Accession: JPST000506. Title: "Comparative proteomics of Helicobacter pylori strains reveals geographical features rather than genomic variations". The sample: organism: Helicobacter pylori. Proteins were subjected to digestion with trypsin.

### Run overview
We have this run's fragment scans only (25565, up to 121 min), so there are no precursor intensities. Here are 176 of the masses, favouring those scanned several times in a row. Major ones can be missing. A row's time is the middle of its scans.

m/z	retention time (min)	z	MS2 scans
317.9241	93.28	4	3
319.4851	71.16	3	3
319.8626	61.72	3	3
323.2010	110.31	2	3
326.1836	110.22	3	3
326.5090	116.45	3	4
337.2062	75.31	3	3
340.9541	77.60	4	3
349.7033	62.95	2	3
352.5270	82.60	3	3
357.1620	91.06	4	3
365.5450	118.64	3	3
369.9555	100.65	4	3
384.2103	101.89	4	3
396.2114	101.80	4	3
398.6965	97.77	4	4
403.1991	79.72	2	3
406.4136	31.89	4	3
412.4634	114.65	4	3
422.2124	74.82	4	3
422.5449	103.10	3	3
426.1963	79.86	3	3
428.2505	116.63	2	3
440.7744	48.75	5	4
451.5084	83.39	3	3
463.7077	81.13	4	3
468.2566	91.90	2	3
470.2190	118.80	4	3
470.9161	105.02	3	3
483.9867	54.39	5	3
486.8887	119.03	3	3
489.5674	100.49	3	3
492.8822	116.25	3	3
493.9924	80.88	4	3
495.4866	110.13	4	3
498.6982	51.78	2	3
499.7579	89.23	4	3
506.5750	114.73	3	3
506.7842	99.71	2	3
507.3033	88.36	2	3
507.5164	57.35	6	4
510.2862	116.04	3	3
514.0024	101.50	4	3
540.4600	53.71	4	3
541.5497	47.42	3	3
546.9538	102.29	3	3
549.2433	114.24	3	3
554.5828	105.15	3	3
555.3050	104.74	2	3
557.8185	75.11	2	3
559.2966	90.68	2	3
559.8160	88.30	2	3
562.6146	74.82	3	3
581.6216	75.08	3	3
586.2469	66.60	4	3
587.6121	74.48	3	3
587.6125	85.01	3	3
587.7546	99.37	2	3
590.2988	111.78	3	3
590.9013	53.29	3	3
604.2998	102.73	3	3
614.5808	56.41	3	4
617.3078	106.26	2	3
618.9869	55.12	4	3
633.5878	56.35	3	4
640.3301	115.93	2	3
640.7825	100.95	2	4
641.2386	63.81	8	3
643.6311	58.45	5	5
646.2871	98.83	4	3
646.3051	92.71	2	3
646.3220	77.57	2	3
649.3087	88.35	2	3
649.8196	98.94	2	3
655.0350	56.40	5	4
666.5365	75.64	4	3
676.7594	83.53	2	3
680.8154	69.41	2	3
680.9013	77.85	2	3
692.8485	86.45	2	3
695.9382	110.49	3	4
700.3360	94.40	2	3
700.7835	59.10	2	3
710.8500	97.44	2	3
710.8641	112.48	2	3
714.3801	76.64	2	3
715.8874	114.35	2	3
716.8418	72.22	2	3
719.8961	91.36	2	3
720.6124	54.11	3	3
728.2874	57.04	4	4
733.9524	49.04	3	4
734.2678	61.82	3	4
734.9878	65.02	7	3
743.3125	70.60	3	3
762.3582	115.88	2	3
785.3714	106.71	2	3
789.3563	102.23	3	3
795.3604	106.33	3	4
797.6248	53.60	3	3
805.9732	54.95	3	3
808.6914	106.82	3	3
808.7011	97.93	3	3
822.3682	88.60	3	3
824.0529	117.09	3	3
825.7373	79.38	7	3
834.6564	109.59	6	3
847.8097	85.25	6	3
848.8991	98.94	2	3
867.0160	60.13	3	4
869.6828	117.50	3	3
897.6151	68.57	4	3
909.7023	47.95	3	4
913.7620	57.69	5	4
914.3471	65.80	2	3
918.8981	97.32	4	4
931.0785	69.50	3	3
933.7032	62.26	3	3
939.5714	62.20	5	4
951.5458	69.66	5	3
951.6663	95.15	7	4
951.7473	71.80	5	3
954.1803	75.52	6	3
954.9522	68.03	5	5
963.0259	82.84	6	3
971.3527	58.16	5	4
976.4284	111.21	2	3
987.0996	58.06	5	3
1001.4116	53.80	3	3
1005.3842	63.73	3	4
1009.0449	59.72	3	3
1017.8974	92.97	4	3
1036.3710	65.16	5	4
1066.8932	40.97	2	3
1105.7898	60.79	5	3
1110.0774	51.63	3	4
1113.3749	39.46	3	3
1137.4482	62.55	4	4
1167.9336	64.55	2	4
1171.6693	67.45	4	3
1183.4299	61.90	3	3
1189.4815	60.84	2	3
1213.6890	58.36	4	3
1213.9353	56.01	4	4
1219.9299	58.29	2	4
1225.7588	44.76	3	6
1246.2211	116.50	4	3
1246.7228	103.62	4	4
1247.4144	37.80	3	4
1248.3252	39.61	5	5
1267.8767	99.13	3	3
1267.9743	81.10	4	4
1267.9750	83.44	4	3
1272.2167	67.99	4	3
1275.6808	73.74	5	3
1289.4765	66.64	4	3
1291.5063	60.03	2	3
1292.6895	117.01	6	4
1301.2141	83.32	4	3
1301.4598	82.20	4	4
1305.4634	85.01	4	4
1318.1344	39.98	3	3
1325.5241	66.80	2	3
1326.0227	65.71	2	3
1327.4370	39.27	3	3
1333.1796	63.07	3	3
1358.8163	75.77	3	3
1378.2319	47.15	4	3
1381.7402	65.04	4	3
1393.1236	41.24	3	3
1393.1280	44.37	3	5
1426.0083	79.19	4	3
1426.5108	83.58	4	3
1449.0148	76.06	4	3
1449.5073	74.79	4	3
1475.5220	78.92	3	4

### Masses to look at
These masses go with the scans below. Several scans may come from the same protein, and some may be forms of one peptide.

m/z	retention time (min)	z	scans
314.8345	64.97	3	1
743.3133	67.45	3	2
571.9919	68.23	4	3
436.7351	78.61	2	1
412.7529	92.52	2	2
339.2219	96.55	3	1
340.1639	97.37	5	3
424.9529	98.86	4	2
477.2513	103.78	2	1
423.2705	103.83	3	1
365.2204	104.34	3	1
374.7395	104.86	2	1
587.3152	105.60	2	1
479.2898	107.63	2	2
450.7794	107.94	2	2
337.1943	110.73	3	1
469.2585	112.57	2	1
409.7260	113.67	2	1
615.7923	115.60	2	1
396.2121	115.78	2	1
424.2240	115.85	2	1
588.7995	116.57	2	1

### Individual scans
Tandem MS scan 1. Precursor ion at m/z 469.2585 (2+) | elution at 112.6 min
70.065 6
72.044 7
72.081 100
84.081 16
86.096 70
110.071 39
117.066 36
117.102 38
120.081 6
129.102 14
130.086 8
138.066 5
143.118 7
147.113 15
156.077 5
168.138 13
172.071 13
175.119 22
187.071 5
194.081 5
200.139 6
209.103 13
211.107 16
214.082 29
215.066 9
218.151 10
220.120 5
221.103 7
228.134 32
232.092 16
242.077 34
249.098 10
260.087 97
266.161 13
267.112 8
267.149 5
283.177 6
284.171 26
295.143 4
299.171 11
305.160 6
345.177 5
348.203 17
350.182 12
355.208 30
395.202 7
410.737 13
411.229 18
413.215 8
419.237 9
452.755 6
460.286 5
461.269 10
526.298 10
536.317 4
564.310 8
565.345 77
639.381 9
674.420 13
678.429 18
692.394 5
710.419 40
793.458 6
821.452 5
Assigned peaks: {"147.113": "y1 +K", "218.151": "y2 +A", "355.208": "y3 +H", "565.345": "y5 +PL", "283.177": "y5^2+", "678.429": "y6 +I", "793.458": "y7 +D", "260.087": "b2 +[Carbamidomethyl]-SD", "129.102": "y1-18", "130.086": "y1-17", "200.139": "y2-18", "242.077": "b2-18", "117.066": "a1", "232.092": "a2", "345.177": "a3", "209.103": "internal HA", "348.203": "internal PLH", "419.237": "internal PLHA", "70.065": "Imm-P", "84.081": "Imm-K-17", "86.096": "Imm-L/I", "110.071": "Imm-H"}
Shortlist:
#1 [Carbamidomethyl]-SDIPLHAK: leaning
#2 SD[Carbamidomethyl]IPLHAK: doubtful
The peaks do not settle the modification site.
Source protein: Aconitate hydratase B (acnB, P56418), if the peptide is right

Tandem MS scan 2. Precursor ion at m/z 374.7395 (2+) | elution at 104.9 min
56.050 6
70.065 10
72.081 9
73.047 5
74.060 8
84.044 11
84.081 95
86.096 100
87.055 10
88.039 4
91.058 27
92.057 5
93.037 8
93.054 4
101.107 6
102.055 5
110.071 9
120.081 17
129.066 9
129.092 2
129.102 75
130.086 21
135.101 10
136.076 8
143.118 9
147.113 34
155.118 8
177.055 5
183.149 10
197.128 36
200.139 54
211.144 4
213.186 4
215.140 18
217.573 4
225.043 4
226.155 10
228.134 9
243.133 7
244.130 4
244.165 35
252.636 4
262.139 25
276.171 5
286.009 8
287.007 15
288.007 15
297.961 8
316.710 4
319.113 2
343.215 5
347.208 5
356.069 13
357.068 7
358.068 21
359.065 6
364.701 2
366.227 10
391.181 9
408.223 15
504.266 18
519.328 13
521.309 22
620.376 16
Assigned peaks: {"147.113": "y1 +K", "408.223": "y4 +GGF", "521.309": "y5 +I", "620.376": "y6 +V", "129.102": "y1-18", "130.086": "y1-17", "276.171": "y2-18", "211.144": "b2-17", "101.107": "a1", "366.227": "parent-17^2+", "228.134": "internal IGG", "72.081": "Imm-V", "84.081": "Imm-K-17", "86.096": "Imm-L/I", "120.081": "Imm-F"}
Shortlist:
#1 KVIGGFK: fairly confident
Source protein: Site-specific DNA-methyltransferase (HK440_07530, A0AAE7APW4)

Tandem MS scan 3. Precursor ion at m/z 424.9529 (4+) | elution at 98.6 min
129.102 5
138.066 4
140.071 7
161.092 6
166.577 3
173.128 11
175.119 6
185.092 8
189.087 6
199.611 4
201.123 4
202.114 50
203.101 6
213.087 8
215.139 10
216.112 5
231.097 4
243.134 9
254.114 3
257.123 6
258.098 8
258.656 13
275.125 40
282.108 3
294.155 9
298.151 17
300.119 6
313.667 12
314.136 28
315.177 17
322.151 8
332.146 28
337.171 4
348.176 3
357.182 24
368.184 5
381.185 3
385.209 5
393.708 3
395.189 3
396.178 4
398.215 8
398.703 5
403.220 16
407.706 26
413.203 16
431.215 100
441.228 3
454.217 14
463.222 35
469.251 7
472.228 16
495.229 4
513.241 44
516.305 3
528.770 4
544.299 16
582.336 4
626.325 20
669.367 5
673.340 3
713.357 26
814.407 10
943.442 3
Assigned peaks: no assignments
Shortlist: not identified

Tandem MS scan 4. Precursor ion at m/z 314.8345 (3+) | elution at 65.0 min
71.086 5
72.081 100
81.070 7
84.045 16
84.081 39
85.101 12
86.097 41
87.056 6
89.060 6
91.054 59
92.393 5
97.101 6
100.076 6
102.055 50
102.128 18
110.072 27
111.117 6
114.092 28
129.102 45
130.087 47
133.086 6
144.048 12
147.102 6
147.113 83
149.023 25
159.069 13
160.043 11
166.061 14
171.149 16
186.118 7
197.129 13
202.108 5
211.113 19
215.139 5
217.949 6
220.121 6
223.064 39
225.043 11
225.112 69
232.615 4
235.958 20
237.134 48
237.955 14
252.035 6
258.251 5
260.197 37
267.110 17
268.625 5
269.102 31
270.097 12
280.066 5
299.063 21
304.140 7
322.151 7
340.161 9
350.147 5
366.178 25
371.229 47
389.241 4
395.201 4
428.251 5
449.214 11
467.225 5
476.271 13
Assigned peaks: {"147.113": "y1 +K", "260.197": "y2 +I", "389.241": "y3 +E", "476.271": "y4 +S", "237.134": "b2 +VH", "366.178": "b3 +E", "467.225": "b4 +T", "129.102": "y1-18", "130.087": "y1-17", "371.229": "y3-18", "186.118": "y3-18^2+", "449.214": "b4-18", "225.112": "b4-18^2+", "268.625": "b5-18^2+", "267.110": "internal HE", "72.081": "Imm-V", "84.045": "Imm-E-18", "84.081": "Imm-K-17", "86.097": "Imm-L/I", "102.055": "Imm-E", "110.072": "Imm-H"}
Shortlist:
#1 VHETSEIK: confident
Source protein: a variant or close relative of Sec-independent protein translocase protein TatA (tatA, A0A1Q9JBH0)

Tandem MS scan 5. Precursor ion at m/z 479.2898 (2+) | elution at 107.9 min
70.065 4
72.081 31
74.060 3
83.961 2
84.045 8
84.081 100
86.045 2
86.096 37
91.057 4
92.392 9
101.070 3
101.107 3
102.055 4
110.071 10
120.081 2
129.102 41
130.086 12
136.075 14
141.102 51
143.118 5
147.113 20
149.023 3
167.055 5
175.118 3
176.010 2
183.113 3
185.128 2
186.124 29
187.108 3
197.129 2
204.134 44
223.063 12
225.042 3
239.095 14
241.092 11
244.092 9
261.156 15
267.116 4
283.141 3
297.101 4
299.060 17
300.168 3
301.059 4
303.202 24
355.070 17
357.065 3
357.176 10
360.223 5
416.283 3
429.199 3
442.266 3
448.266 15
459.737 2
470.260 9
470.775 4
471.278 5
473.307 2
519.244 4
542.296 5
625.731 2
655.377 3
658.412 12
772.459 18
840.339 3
Assigned peaks: {"147.113": "y1 +K", "204.134": "y2 +G", "303.202": "y3 +V", "416.283": "y4 +I", "658.412": "y6 +EL", "772.459": "y7 +N", "186.124": "b1 +[Carbamidomethyl]-K", "300.168": "b2 +N", "542.296": "b4 +EL", "655.377": "b5 +I", "129.102": "y1-18", "130.086": "y1-17", "187.108": "y2-17", "283.141": "b2-17", "470.775": "parent-17^2+", "357.176": "internal NEL", "470.260": "internal NELI", "72.081": "Imm-V", "84.045": "Imm-E-18", "84.081": "Imm-K-17", "86.096": "Imm-L/I", "101.107": "Imm-K", "102.055": "Imm-E", "471.278": "parent-17^2+ 13C"}
Shortlist:
#1 [Carbamidomethyl]-KNELIVGK: leaning
#2 K[Carbamidomethyl]NELIVGK: doubtful
The peaks do not settle the modification site.
Source protein: tRNA-specific 2-thiouridylase MnmA (mnmA, Q9ZJQ0)

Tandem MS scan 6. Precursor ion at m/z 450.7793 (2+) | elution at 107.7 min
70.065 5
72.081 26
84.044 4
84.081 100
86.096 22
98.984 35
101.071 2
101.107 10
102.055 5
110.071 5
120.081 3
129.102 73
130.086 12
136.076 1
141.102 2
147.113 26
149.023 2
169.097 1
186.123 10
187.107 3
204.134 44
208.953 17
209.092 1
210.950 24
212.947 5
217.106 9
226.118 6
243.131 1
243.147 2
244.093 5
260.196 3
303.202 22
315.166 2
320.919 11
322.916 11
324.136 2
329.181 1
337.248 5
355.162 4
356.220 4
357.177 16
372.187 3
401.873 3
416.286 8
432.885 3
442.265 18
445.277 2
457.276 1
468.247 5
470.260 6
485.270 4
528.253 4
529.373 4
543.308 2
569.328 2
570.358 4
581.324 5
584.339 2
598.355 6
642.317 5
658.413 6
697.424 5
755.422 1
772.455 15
Assigned peaks: {"147.113": "y1 +K", "204.134": "y2 +G", "303.202": "y3 +V", "416.286": "y4 +I", "529.373": "y5 +L", "658.413": "y6 +E", "772.455": "y7 +N", "243.147": "b2 +KN", "372.187": "b3 +E", "485.270": "b4 +L", "598.355": "b5 +I", "697.424": "b6 +V", "129.102": "y1-18", "130.086": "y1-17", "186.123": "y2-18", "187.107": "y2-17", "755.422": "y7-17", "226.118": "b2-17", "355.162": "b3-17", "468.247": "b4-17", "581.324": "b5-17", "101.107": "a1", "457.276": "a4", "570.358": "a5", "442.265": "parent-17^2+", "356.220": "internal ELI", "357.177": "internal NEL", "470.260": "internal NELI", "72.081": "Imm-V", "84.044": "Imm-E-18", "84.081": "Imm-K-17", "86.096": "Imm-L/I", "102.055": "Imm-E"}
Shortlist:
#1 KNELIVGK: confident
Source protein: tRNA-specific 2-thiouridylase MnmA (mnmA, Q9ZJQ0)

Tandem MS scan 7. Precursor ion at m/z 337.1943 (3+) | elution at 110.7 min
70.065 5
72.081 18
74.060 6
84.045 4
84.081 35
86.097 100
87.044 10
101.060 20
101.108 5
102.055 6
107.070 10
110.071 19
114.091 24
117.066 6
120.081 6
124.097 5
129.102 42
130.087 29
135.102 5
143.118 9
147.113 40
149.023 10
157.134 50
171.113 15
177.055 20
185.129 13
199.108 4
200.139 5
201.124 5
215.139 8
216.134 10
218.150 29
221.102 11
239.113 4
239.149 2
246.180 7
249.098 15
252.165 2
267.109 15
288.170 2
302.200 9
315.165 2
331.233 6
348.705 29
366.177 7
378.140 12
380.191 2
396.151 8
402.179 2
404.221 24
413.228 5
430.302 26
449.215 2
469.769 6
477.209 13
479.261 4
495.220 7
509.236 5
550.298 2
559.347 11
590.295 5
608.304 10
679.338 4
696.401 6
Assigned peaks: {"147.113": "y1 +K", "74.060": "y1^2+", "218.150": "y2 +A", "331.233": "y3 +I", "430.302": "y4 +V", "559.347": "y5 +E", "696.401": "y6 +H", "348.705": "y6^2+", "413.228": "y7^2+ +E", "469.769": "y8^2+ +L", "185.129": "b2 +AL", "679.338": "b6", "129.102": "y1-18", "130.087": "y1-17", "200.139": "y2-18", "201.124": "y2-17", "404.221": "y7-18^2+", "157.134": "a2", "239.113": "internal EH-28", "249.098": "internal EH-18", "267.109": "internal EH", "366.177": "internal HEV", "378.140": "internal EHE-18", "380.191": "internal LEH", "396.151": "internal EHE", "479.261": "internal HEVI", "495.220": "internal EHEV", "509.236": "internal LEHE", "72.081": "Imm-V", "84.045": "Imm-E-18", "84.081": "Imm-K-17", "86.097": "Imm-L/I", "101.108": "Imm-K", "102.055": "Imm-E", "110.071": "Imm-H"}
Shortlist:
#1 ALEHEVIAK: confident
Source protein: tRNA-specific 2-thiouridylase MnmA (mnmA, Q9ZJQ0)

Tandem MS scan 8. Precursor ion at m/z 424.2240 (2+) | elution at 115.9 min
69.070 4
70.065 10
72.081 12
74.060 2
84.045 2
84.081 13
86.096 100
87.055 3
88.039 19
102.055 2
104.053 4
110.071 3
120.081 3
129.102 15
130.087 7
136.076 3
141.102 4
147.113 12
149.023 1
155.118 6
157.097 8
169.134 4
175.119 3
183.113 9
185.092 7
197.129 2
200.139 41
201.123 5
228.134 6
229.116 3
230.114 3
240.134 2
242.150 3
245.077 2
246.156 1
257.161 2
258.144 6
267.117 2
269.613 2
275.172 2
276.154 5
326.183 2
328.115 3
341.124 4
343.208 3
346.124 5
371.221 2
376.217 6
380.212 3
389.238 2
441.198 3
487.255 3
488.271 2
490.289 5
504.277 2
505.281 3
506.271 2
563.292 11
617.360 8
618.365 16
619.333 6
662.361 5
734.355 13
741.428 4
Assigned peaks: {"147.113": "y1 +K", "276.154": "y2 +E", "389.238": "y3 +L", "490.289": "y4 +T", "619.333": "y5 +E", "734.355": "y6 +D", "229.116": "b2 +ID", "129.102": "y1-18", "130.087": "y1-17", "258.144": "y2-18", "441.198": "b4-18", "201.123": "a2", "328.115": "internal DET-18", "346.124": "internal DET", "74.060": "Imm-T", "84.045": "Imm-E-18", "84.081": "Imm-K-17", "86.096": "Imm-L/I", "88.039": "Imm-D", "102.055": "Imm-E"}
Shortlist:
#1 IDETLEK: confident
Source protein: Outer membrane protein assembly factor BamD (bamD, O25930)

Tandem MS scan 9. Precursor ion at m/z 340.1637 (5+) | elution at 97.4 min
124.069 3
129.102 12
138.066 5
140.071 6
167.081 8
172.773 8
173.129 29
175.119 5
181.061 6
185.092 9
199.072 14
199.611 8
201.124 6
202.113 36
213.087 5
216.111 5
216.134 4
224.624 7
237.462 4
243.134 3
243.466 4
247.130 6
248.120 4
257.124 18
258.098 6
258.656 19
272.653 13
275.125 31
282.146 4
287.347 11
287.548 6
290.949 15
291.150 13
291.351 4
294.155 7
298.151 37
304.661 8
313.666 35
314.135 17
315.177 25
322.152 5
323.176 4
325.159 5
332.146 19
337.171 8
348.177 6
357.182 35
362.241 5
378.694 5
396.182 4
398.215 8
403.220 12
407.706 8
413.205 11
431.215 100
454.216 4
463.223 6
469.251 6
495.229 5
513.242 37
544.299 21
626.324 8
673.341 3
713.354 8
Assigned peaks: no assignments
Shortlist: unknown

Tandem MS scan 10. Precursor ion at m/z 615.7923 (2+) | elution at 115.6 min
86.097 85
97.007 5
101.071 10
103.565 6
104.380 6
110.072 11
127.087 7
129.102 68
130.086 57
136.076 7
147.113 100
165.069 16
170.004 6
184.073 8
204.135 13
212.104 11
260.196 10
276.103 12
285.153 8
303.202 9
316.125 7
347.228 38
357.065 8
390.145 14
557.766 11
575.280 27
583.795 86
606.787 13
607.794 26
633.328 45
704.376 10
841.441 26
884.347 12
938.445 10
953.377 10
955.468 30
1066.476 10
Assigned peaks: {"147.113": "y1 +K", "260.196": "y2 +I", "347.228": "y3 +S", "704.376": "y6 +DLE", "841.441": "y7 +H", "955.468": "y8 +N", "276.103": "b2 +M[Oxidation]Q", "390.145": "b3 +N", "884.347": "b7", "129.102": "y1-18", "130.086": "y1-17", "938.445": "y8-17", "212.104": "b2-64", "953.377": "b8-18", "1066.476": "b9-18", "583.795": "parent-64^2+", "606.787": "parent-18^2+", "86.097": "Imm-L/I", "101.071": "Imm-Q", "110.072": "Imm-H"}
Shortlist:
#1 M[Oxidation]QNHDLESIK: confident
Source protein: FKBP-type peptidyl-prolyl cis-trans isomerase SlyD (slyD, O25748)

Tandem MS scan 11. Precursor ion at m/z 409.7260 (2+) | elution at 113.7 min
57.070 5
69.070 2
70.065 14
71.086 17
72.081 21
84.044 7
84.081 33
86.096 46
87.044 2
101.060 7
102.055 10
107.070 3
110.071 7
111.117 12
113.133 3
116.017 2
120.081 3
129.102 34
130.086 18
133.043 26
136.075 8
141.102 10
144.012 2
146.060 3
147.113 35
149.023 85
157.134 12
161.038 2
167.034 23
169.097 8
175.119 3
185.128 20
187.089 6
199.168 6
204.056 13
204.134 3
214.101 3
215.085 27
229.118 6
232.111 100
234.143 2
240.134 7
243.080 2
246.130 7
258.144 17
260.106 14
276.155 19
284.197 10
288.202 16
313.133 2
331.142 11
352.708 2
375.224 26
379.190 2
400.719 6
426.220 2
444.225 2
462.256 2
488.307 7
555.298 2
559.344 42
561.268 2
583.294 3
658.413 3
Assigned peaks: {"147.113": "y1 +K", "375.224": "y3 +DL", "488.307": "y4 +I", "658.413": "y6 +LG", "331.142": "b3 +C[Carbamidomethyl]LG", "444.225": "b4 +I", "129.102": "y1-18", "130.086": "y1-17", "313.133": "b3-18", "426.220": "b4-18", "133.043": "a1", "246.130": "a2", "400.719": "parent-18^2+", "284.197": "internal LGI", "84.081": "Imm-K-17", "86.096": "Imm-L/I"}
Shortlist:
#1 C[Carbamidomethyl]LGIDLK: doubtful
Source protein: a variant or close relative of Phosphopentomutase (deoB, A0ABD6QYG0), if the peptide is right

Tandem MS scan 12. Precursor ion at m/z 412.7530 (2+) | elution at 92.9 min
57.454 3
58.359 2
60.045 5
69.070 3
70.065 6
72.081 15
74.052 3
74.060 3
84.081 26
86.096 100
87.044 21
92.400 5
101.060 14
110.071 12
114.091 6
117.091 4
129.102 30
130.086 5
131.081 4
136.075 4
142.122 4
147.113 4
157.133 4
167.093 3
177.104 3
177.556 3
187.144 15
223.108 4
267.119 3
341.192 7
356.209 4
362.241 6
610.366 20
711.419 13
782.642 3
Assigned peaks: {"147.113": "y1 +K", "341.192": "y2 +H[Carbamidomethyl]", "610.366": "y5 +GVL", "711.419": "y6 +T", "356.209": "y6^2+", "129.102": "y1-18", "130.086": "y1-17", "187.144": "a2", "72.081": "Imm-V", "74.060": "Imm-T", "84.081": "Imm-K-17", "86.096": "Imm-L/I", "110.071": "Imm-H"}
Shortlist:
#1 ITGVLH[Carbamidomethyl]K: fairly confident
Source protein: Protein RecA (recA, P42445)

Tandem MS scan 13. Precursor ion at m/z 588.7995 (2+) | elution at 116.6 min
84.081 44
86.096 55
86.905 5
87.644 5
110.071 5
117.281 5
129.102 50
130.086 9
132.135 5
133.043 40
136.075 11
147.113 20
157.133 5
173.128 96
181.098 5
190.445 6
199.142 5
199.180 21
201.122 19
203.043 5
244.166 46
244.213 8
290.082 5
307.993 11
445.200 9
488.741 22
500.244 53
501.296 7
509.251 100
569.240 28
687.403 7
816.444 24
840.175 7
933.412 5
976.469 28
Assigned peaks: {"147.113": "y1 +K", "244.166": "y2 +P", "501.296": "y4 +KE", "687.403": "y6 +SV", "816.444": "y7 +E", "976.469": "y8 +C[Carbamidomethyl]", "488.741": "y8^2+", "201.122": "b2 +SL", "129.102": "y1-18", "130.086": "y1-17", "173.128": "a2", "290.082": "internal C[Carbamidomethyl]E", "84.081": "Imm-K-17", "86.096": "Imm-L/I", "133.043": "Imm-C(cam)"}
Shortlist:
#1 SLC[Carbamidomethyl]ESVKEPK: confident
Source protein: Type I restriction enzyme endonuclease subunit (F7218_02800, A0A7K1NZC9)

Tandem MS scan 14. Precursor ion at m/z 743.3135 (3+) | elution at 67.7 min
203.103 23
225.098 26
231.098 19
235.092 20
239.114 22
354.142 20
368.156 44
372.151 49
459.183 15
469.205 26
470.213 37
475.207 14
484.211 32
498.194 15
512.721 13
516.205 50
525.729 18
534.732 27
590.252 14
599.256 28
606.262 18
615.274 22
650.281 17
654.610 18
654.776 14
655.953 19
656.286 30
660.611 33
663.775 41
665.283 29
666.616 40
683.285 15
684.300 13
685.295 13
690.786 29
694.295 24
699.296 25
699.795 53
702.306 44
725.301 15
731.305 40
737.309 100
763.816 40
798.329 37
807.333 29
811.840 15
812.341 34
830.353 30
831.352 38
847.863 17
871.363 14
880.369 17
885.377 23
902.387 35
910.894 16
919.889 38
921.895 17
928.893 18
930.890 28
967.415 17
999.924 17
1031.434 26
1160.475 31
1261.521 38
Assigned peaks: {"235.092": "y2 +SE", "372.151": "y3 +H", "459.183": "y4 +S", "516.205": "y5 +G", "615.274": "y6 +V", "702.306": "y7 +S", "831.352": "y8 +E", "902.387": "y9 +A", "1031.434": "y10 +E", "1160.475": "y11 +E", "1261.521": "y12 +T", "699.795": "y13^2+ +H", "811.840": "y15^2+ +SH", "880.369": "y16^2+ +H", "930.890": "y17^2+ +T", "666.616": "y18^3+ +H", "231.098": "b2 +TE", "368.156": "b3 +H", "469.205": "b4 +T", "606.262": "b5 +H", "830.353": "b7 +SH", "967.415": "b8 +H", "484.211": "b8^2+", "534.732": "b9^2+ +T", "599.256": "b10^2+ +E", "663.775": "b11^2+ +E", "699.296": "b12^2+ +A", "763.816": "b13^2+ +E", "807.333": "b14^2+ +S", "885.377": "b16^2+ +VG", "928.893": "b17^2+ +S", "354.142": "y3-18", "498.194": "y5-18", "684.300": "y7-18", "690.786": "y13-18^2+", "871.363": "y16-18^2+", "921.895": "y17-18^2+", "812.341": "b7-18", "475.207": "b8-18^2+", "525.729": "b9-18^2+", "590.252": "b10-18^2+", "654.776": "b11-18^2+", "798.329": "b14-18^2+", "847.863": "b15-18^2+", "919.889": "b17-18^2+", "203.103": "a2", "737.309": "parent-18^3+", "225.098": "internal HS", "239.114": "internal HT"}
Shortlist:
#1 TEHTHSHHTEEAESVGSHSE: confident
Source protein: Small ribosomal subunit protein bS6 (rpsF, P56013)

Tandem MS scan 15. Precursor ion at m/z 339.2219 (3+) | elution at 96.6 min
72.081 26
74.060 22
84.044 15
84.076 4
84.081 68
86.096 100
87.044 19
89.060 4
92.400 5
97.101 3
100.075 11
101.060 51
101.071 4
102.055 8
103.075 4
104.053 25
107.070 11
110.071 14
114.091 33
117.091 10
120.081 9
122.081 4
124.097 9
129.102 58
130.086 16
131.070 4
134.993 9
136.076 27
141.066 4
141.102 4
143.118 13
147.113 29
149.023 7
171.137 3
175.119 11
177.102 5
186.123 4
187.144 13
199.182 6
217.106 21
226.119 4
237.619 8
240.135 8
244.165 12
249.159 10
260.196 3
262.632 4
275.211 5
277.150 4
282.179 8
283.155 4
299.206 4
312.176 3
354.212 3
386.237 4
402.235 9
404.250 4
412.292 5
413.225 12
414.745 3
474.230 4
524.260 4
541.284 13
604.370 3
Assigned peaks: {"147.113": "y1 +K", "74.060": "y1^2+", "275.211": "y2 +K", "404.250": "y3 +E", "604.370": "y5 +TV", "186.123": "b2 +KG", "299.206": "b3 +L", "412.292": "b4 +L", "129.102": "y1-18", "130.086": "y1-17", "386.237": "y3-18", "282.179": "b3-17", "141.102": "b3-18^2+", "72.081": "Imm-V", "84.044": "Imm-E-18", "84.081": "Imm-K-17", "86.096": "Imm-L/I", "102.055": "Imm-E"}
Shortlist:
#1 KGLLTVEKK: confident
Source protein: Aconitate hydratase B (acnB, P56418)

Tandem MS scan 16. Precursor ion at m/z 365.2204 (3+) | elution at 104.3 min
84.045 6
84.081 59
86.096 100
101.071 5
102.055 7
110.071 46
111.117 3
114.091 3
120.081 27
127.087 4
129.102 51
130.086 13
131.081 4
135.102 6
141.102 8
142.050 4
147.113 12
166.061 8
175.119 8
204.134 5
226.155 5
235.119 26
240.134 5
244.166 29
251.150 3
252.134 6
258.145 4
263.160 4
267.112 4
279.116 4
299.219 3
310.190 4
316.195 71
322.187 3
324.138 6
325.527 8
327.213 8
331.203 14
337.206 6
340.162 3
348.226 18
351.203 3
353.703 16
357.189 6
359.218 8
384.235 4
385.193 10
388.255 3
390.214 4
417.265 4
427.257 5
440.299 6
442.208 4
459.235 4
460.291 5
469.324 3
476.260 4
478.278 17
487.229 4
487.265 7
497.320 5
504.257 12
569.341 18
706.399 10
Assigned peaks: {"147.113": "y1 +K", "388.255": "y3 +IQ", "263.160": "y4^2+ +H", "327.213": "b2 +[Carbamidomethyl]-RI", "440.299": "b3 +L", "569.341": "b4 +E", "706.399": "b5 +H", "353.703": "b5^2+", "129.102": "y1-18", "130.086": "y1-17", "258.145": "y2-17", "310.190": "b2-17", "299.219": "a2", "359.218": "parent-18^3+", "84.045": "Imm-E-18", "84.081": "Imm-K-17", "86.096": "Imm-L/I", "101.071": "Imm-Q", "102.055": "Imm-E", "110.071": "Imm-H"}
Shortlist:
#1 [Carbamidomethyl]-RILEHIQK: tentative
Source protein: Fumarate reductase flavoprotein subunit (frdA, O06913), if the peptide is right

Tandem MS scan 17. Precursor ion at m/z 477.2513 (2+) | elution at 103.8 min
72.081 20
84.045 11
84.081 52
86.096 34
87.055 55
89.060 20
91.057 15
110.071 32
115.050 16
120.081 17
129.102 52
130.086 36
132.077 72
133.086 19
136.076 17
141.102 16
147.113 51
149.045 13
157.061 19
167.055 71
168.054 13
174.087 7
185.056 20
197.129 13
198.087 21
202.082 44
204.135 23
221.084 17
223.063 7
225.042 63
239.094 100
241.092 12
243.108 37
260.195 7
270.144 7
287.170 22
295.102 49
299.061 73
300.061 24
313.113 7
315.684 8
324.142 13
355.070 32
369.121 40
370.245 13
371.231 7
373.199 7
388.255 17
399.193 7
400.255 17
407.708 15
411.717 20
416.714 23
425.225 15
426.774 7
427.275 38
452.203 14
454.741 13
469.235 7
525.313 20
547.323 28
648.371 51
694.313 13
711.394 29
Assigned peaks: {"147.113": "y1 +K", "260.195": "y2 +L", "388.255": "y3 +Q", "525.313": "y4 +H", "711.394": "y5 +W", "115.050": "b1 +[Carbamidomethyl]-G", "243.108": "b2 +Q", "129.102": "y1-18", "130.086": "y1-17", "370.245": "y3-18", "371.231": "y3-17", "411.717": "y6-17^2+", "87.055": "a1", "452.203": "internal QWH", "84.045": "Imm-Q-17", "84.081": "Imm-K-17", "86.096": "Imm-L/I", "110.071": "Imm-H"}
Shortlist:
#1 [Carbamidomethyl]-GQWHQLK: fairly confident
Source protein: cytochrome-c oxidase (ccoN, A0AAC8MZB3)

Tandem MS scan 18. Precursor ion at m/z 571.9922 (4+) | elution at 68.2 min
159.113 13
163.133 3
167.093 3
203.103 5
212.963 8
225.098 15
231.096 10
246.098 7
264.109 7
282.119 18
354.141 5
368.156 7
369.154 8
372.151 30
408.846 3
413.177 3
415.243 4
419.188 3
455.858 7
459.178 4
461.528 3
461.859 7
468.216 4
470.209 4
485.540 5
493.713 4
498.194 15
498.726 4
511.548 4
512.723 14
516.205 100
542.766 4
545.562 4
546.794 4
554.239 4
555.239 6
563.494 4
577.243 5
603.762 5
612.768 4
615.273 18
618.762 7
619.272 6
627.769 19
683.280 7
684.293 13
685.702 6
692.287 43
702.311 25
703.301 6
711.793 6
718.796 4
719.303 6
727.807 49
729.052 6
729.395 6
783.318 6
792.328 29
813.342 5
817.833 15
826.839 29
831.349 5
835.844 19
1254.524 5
Assigned peaks: {"372.151": "y3 +HSE", "459.178": "y4 +S", "516.205": "y5 +G", "615.273": "y6 +V", "702.311": "y7 +S", "831.349": "y8 +E", "231.096": "b2 +TE", "368.156": "b3 +H", "512.723": "b8^2+", "1254.524": "b10 +TE", "627.769": "b10^2+", "692.287": "b11^2+ +E", "461.859": "b11^3+", "727.807": "b12^2+ +A", "485.540": "b12^3+", "792.328": "b13^2+ +E", "835.844": "b14^2+ +S", "684.293": "b18^3+", "354.141": "y3-18", "498.194": "y5-18", "813.342": "y8-18", "554.239": "b9-18^2+", "618.762": "b10-18^2+", "683.280": "b11-18^2+", "718.796": "b12-18^2+", "783.318": "b13-18^2+", "826.839": "b14-18^2+", "203.103": "a2", "225.098": "internal HS", "264.109": "internal SH[Carbamidomethyl]-18", "282.119": "internal SH[Carbamidomethyl]", "369.154": "internal GSHS", "719.303": "b12-18^2+ 13C"}
Shortlist:
#1 TEHTHSH[Carbamidomethyl]HTEEAESVGSHSE: doubtful
#2 TEHTHSHH[Carbamidomethyl]TEEAESVGSHSE: doubtful
#3 TEHTH[Carbamidomethyl]SHHTEEAESVGSHSE: doubtful
The peaks do not settle the modification site.
Source protein: Small ribosomal subunit protein bS6 (rpsF, P56013), if the peptide is right

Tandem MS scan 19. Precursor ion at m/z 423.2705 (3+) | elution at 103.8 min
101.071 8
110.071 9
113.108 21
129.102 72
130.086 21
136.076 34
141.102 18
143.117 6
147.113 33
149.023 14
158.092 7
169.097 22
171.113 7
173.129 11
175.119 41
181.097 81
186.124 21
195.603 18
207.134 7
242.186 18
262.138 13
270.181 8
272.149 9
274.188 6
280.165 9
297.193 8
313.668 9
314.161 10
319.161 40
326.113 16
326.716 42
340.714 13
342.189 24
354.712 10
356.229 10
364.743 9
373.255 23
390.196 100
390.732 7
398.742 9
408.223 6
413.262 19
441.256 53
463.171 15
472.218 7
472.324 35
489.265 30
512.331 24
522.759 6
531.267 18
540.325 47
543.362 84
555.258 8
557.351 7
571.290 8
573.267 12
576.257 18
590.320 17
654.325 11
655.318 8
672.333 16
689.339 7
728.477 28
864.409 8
Assigned peaks: {"175.119": "y1 +R", "274.188": "y2 +V", "373.255": "y3 +V", "472.324": "y4 +V", "543.362": "y5 +A", "728.477": "y6 +K[Carbamidomethyl]", "364.743": "y6^2+", "342.189": "b3 +RGQ", "441.256": "b4 +V", "540.325": "b5 +V", "398.742": "b7^2+ +K[Carbamidomethyl]A", "158.092": "y1-17", "356.229": "y3-17", "354.712": "b6-17^2+", "413.262": "a4", "512.331": "a5", "270.181": "internal AVV", "101.071": "Imm-Q"}
Shortlist:
#1 RGQVVK[Carbamidomethyl]AVVVR: fairly confident
Source protein: Large ribosomal subunit protein uL14 (rplN, P56039)

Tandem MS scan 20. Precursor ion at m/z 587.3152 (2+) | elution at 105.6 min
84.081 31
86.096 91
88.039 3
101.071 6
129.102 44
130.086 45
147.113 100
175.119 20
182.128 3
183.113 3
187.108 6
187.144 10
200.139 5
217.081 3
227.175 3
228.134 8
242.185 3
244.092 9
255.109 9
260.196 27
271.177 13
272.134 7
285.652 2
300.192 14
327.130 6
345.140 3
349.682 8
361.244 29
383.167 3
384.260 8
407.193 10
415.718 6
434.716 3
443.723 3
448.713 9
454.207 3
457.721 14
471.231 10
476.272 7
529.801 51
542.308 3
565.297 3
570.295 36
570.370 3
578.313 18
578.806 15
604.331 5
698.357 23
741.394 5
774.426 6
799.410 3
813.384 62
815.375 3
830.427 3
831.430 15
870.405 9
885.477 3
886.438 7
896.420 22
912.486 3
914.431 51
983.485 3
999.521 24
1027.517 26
Assigned peaks: {"147.113": "y1 +K", "260.196": "y2 +I", "361.244": "y3 +T", "476.272": "y4 +D", "604.331": "y5 +Q", "529.801": "y9^2+", "272.134": "b2 +DR", "471.231": "b4 +QA", "570.295": "b5 +V", "285.652": "b5^2+", "698.357": "b6 +Q", "349.682": "b6^2+", "813.384": "b7 +D", "407.193": "b7^2+", "914.431": "b8 +T", "457.721": "b8^2+", "1027.517": "b9 +I", "129.102": "y1-18", "130.086": "y1-17", "242.185": "y2-18", "255.109": "b2-17", "383.167": "b3-17", "454.207": "b4-17", "896.420": "b8-18", "448.713": "b8-18^2+", "88.039": "a1", "542.308": "a5", "886.438": "a8", "999.521": "a9", "578.313": "parent-18^2+", "578.806": "parent-17^2+", "200.139": "internal VQ-28", "217.081": "internal DT", "228.134": "internal VQ", "244.092": "internal QD", "327.130": "internal QDT-18", "345.140": "internal QDT", "84.081": "Imm-K-17", "86.096": "Imm-L/I", "101.071": "Imm-Q"}
Shortlist:
#1 DRQAVQDTIK: confident
Source protein: Methyl-accepting chemotaxis protein (EGM89_02110, A0AB74KM24)

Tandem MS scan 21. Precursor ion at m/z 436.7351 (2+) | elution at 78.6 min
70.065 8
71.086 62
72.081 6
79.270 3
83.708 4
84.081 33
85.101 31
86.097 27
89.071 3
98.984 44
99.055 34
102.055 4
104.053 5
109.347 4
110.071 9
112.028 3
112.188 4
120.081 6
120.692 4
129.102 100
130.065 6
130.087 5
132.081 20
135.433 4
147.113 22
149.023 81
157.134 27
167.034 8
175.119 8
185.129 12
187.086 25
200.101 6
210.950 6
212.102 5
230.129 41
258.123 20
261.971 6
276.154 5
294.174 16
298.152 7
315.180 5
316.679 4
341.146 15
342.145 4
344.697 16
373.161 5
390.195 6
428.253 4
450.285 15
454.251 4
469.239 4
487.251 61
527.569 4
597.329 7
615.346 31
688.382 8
Assigned peaks: {"147.113": "y1 +K", "276.154": "y2 +E", "390.195": "y3 +N", "487.251": "y4 +P", "615.346": "y5 +K", "258.123": "b2 +AW", "129.102": "y1-18", "130.087": "y1-17", "469.239": "y4-18", "597.329": "y5-18", "230.129": "a2", "341.146": "internal PNE", "70.065": "Imm-P", "84.081": "Imm-K-17", "102.055": "Imm-E"}
Shortlist:
#1 AWKPNEK: fairly confident
Source protein: Endopeptidase IV (B0X69_07455, A0A4Y4WRM8)

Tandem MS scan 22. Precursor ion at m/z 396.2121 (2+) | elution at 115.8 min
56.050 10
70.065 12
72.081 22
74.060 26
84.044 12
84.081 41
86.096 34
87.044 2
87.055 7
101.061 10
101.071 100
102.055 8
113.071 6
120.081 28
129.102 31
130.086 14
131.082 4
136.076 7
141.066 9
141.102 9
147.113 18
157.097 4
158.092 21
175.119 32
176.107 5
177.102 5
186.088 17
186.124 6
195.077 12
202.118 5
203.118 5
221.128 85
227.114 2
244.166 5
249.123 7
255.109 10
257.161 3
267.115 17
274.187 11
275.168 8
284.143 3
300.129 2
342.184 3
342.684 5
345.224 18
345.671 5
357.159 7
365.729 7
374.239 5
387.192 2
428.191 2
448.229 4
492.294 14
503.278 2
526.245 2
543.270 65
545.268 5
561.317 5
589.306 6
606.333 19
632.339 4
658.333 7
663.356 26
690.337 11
Assigned peaks: {"175.119": "y1 +R", "274.187": "y2 +V", "345.224": "y3 +A", "492.294": "y4 +F", "606.333": "y5 +N", "663.356": "y6 +G", "186.088": "b2 +[Carbamidomethyl]-AG", "300.129": "b3 +N", "257.161": "y2-17", "589.306": "y5-17", "101.071": "a1", "158.092": "a2", "72.081": "Imm-V", "87.055": "Imm-N", "120.081": "Imm-F"}
Shortlist:
#1 [Carbamidomethyl]-AGNFAVR: fairly confident
Source protein: Methyl-accepting chemotaxis protein (EGM89_02110, A0AB74KM24)

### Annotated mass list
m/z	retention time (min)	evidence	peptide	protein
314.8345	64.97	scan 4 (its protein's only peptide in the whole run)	VHETSEIK	a variant or close relative of tatA (rests on one peptide)
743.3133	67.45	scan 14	TEHTHSHHTEEAESVGSHSE	rpsF
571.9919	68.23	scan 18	TEHTHSH[Carbamidomethyl]HTEEAESVGSHSE (only a guess)	rpsF, if the peptide is right
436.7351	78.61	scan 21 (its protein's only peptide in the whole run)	AWKPNEK	Endopeptidase IV (A0A4Y4WRM8) (rests on one peptide)
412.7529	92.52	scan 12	ITGVLH[Carbamidomethyl]K	recA
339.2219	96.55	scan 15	KGLLTVEKK	acnB
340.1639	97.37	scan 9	not assigned	-
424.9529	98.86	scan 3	not assigned	-
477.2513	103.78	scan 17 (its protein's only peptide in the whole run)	[Carbamidomethyl]-GQWHQLK	ccoN (rests on one peptide)
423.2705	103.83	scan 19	RGQVVK[Carbamidomethyl]AVVVR	rplN
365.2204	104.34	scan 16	[Carbamidomethyl]-RILEHIQK (only a guess)	frdA, if the peptide is right
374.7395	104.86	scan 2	KVIGGFK	Site-specific DNA-methyltransferase (A0AAE7APW4)
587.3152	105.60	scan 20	DRQAVQDTIK	Methyl-accepting chemotaxis protein (A0AB74KM24)
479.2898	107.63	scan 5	[Carbamidomethyl]-KNELIVGK (site uncertain)	mnmA
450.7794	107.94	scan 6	KNELIVGK	mnmA
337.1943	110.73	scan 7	ALEHEVIAK	mnmA
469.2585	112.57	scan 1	[Carbamidomethyl]-SDIPLHAK (uncertain)	acnB, if the peptide is right
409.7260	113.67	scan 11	C[Carbamidomethyl]LGIDLK (only a guess)	a variant or close relative of deoB, if the peptide is right
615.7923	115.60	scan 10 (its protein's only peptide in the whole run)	M[Oxidation]QNHDLESIK	slyD (rests on one peptide)
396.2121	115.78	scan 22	[Carbamidomethyl]-AGNFAVR	Methyl-accepting chemotaxis protein (A0AB74KM24)
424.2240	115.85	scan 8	IDETLEK	bamD
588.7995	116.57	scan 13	SLC[Carbamidomethyl]ESVKEPK	Type I restriction enzyme endonuclease subunit (A0A7K1NZC9)

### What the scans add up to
- Scans 5, 6 and 7: 2 peptides of tRNA-specific 2-thiouridylase MnmA (mnmA, Q9ZJQ0). These scans cover residues 146-154 and 256-263 of its 342 residues.
- Scans 20 and 22: 2 peptides of Methyl-accepting chemotaxis protein (EGM89_02110, A0AB74KM24). These scans cover residues 386-395 and 402-408 of its 675 residues.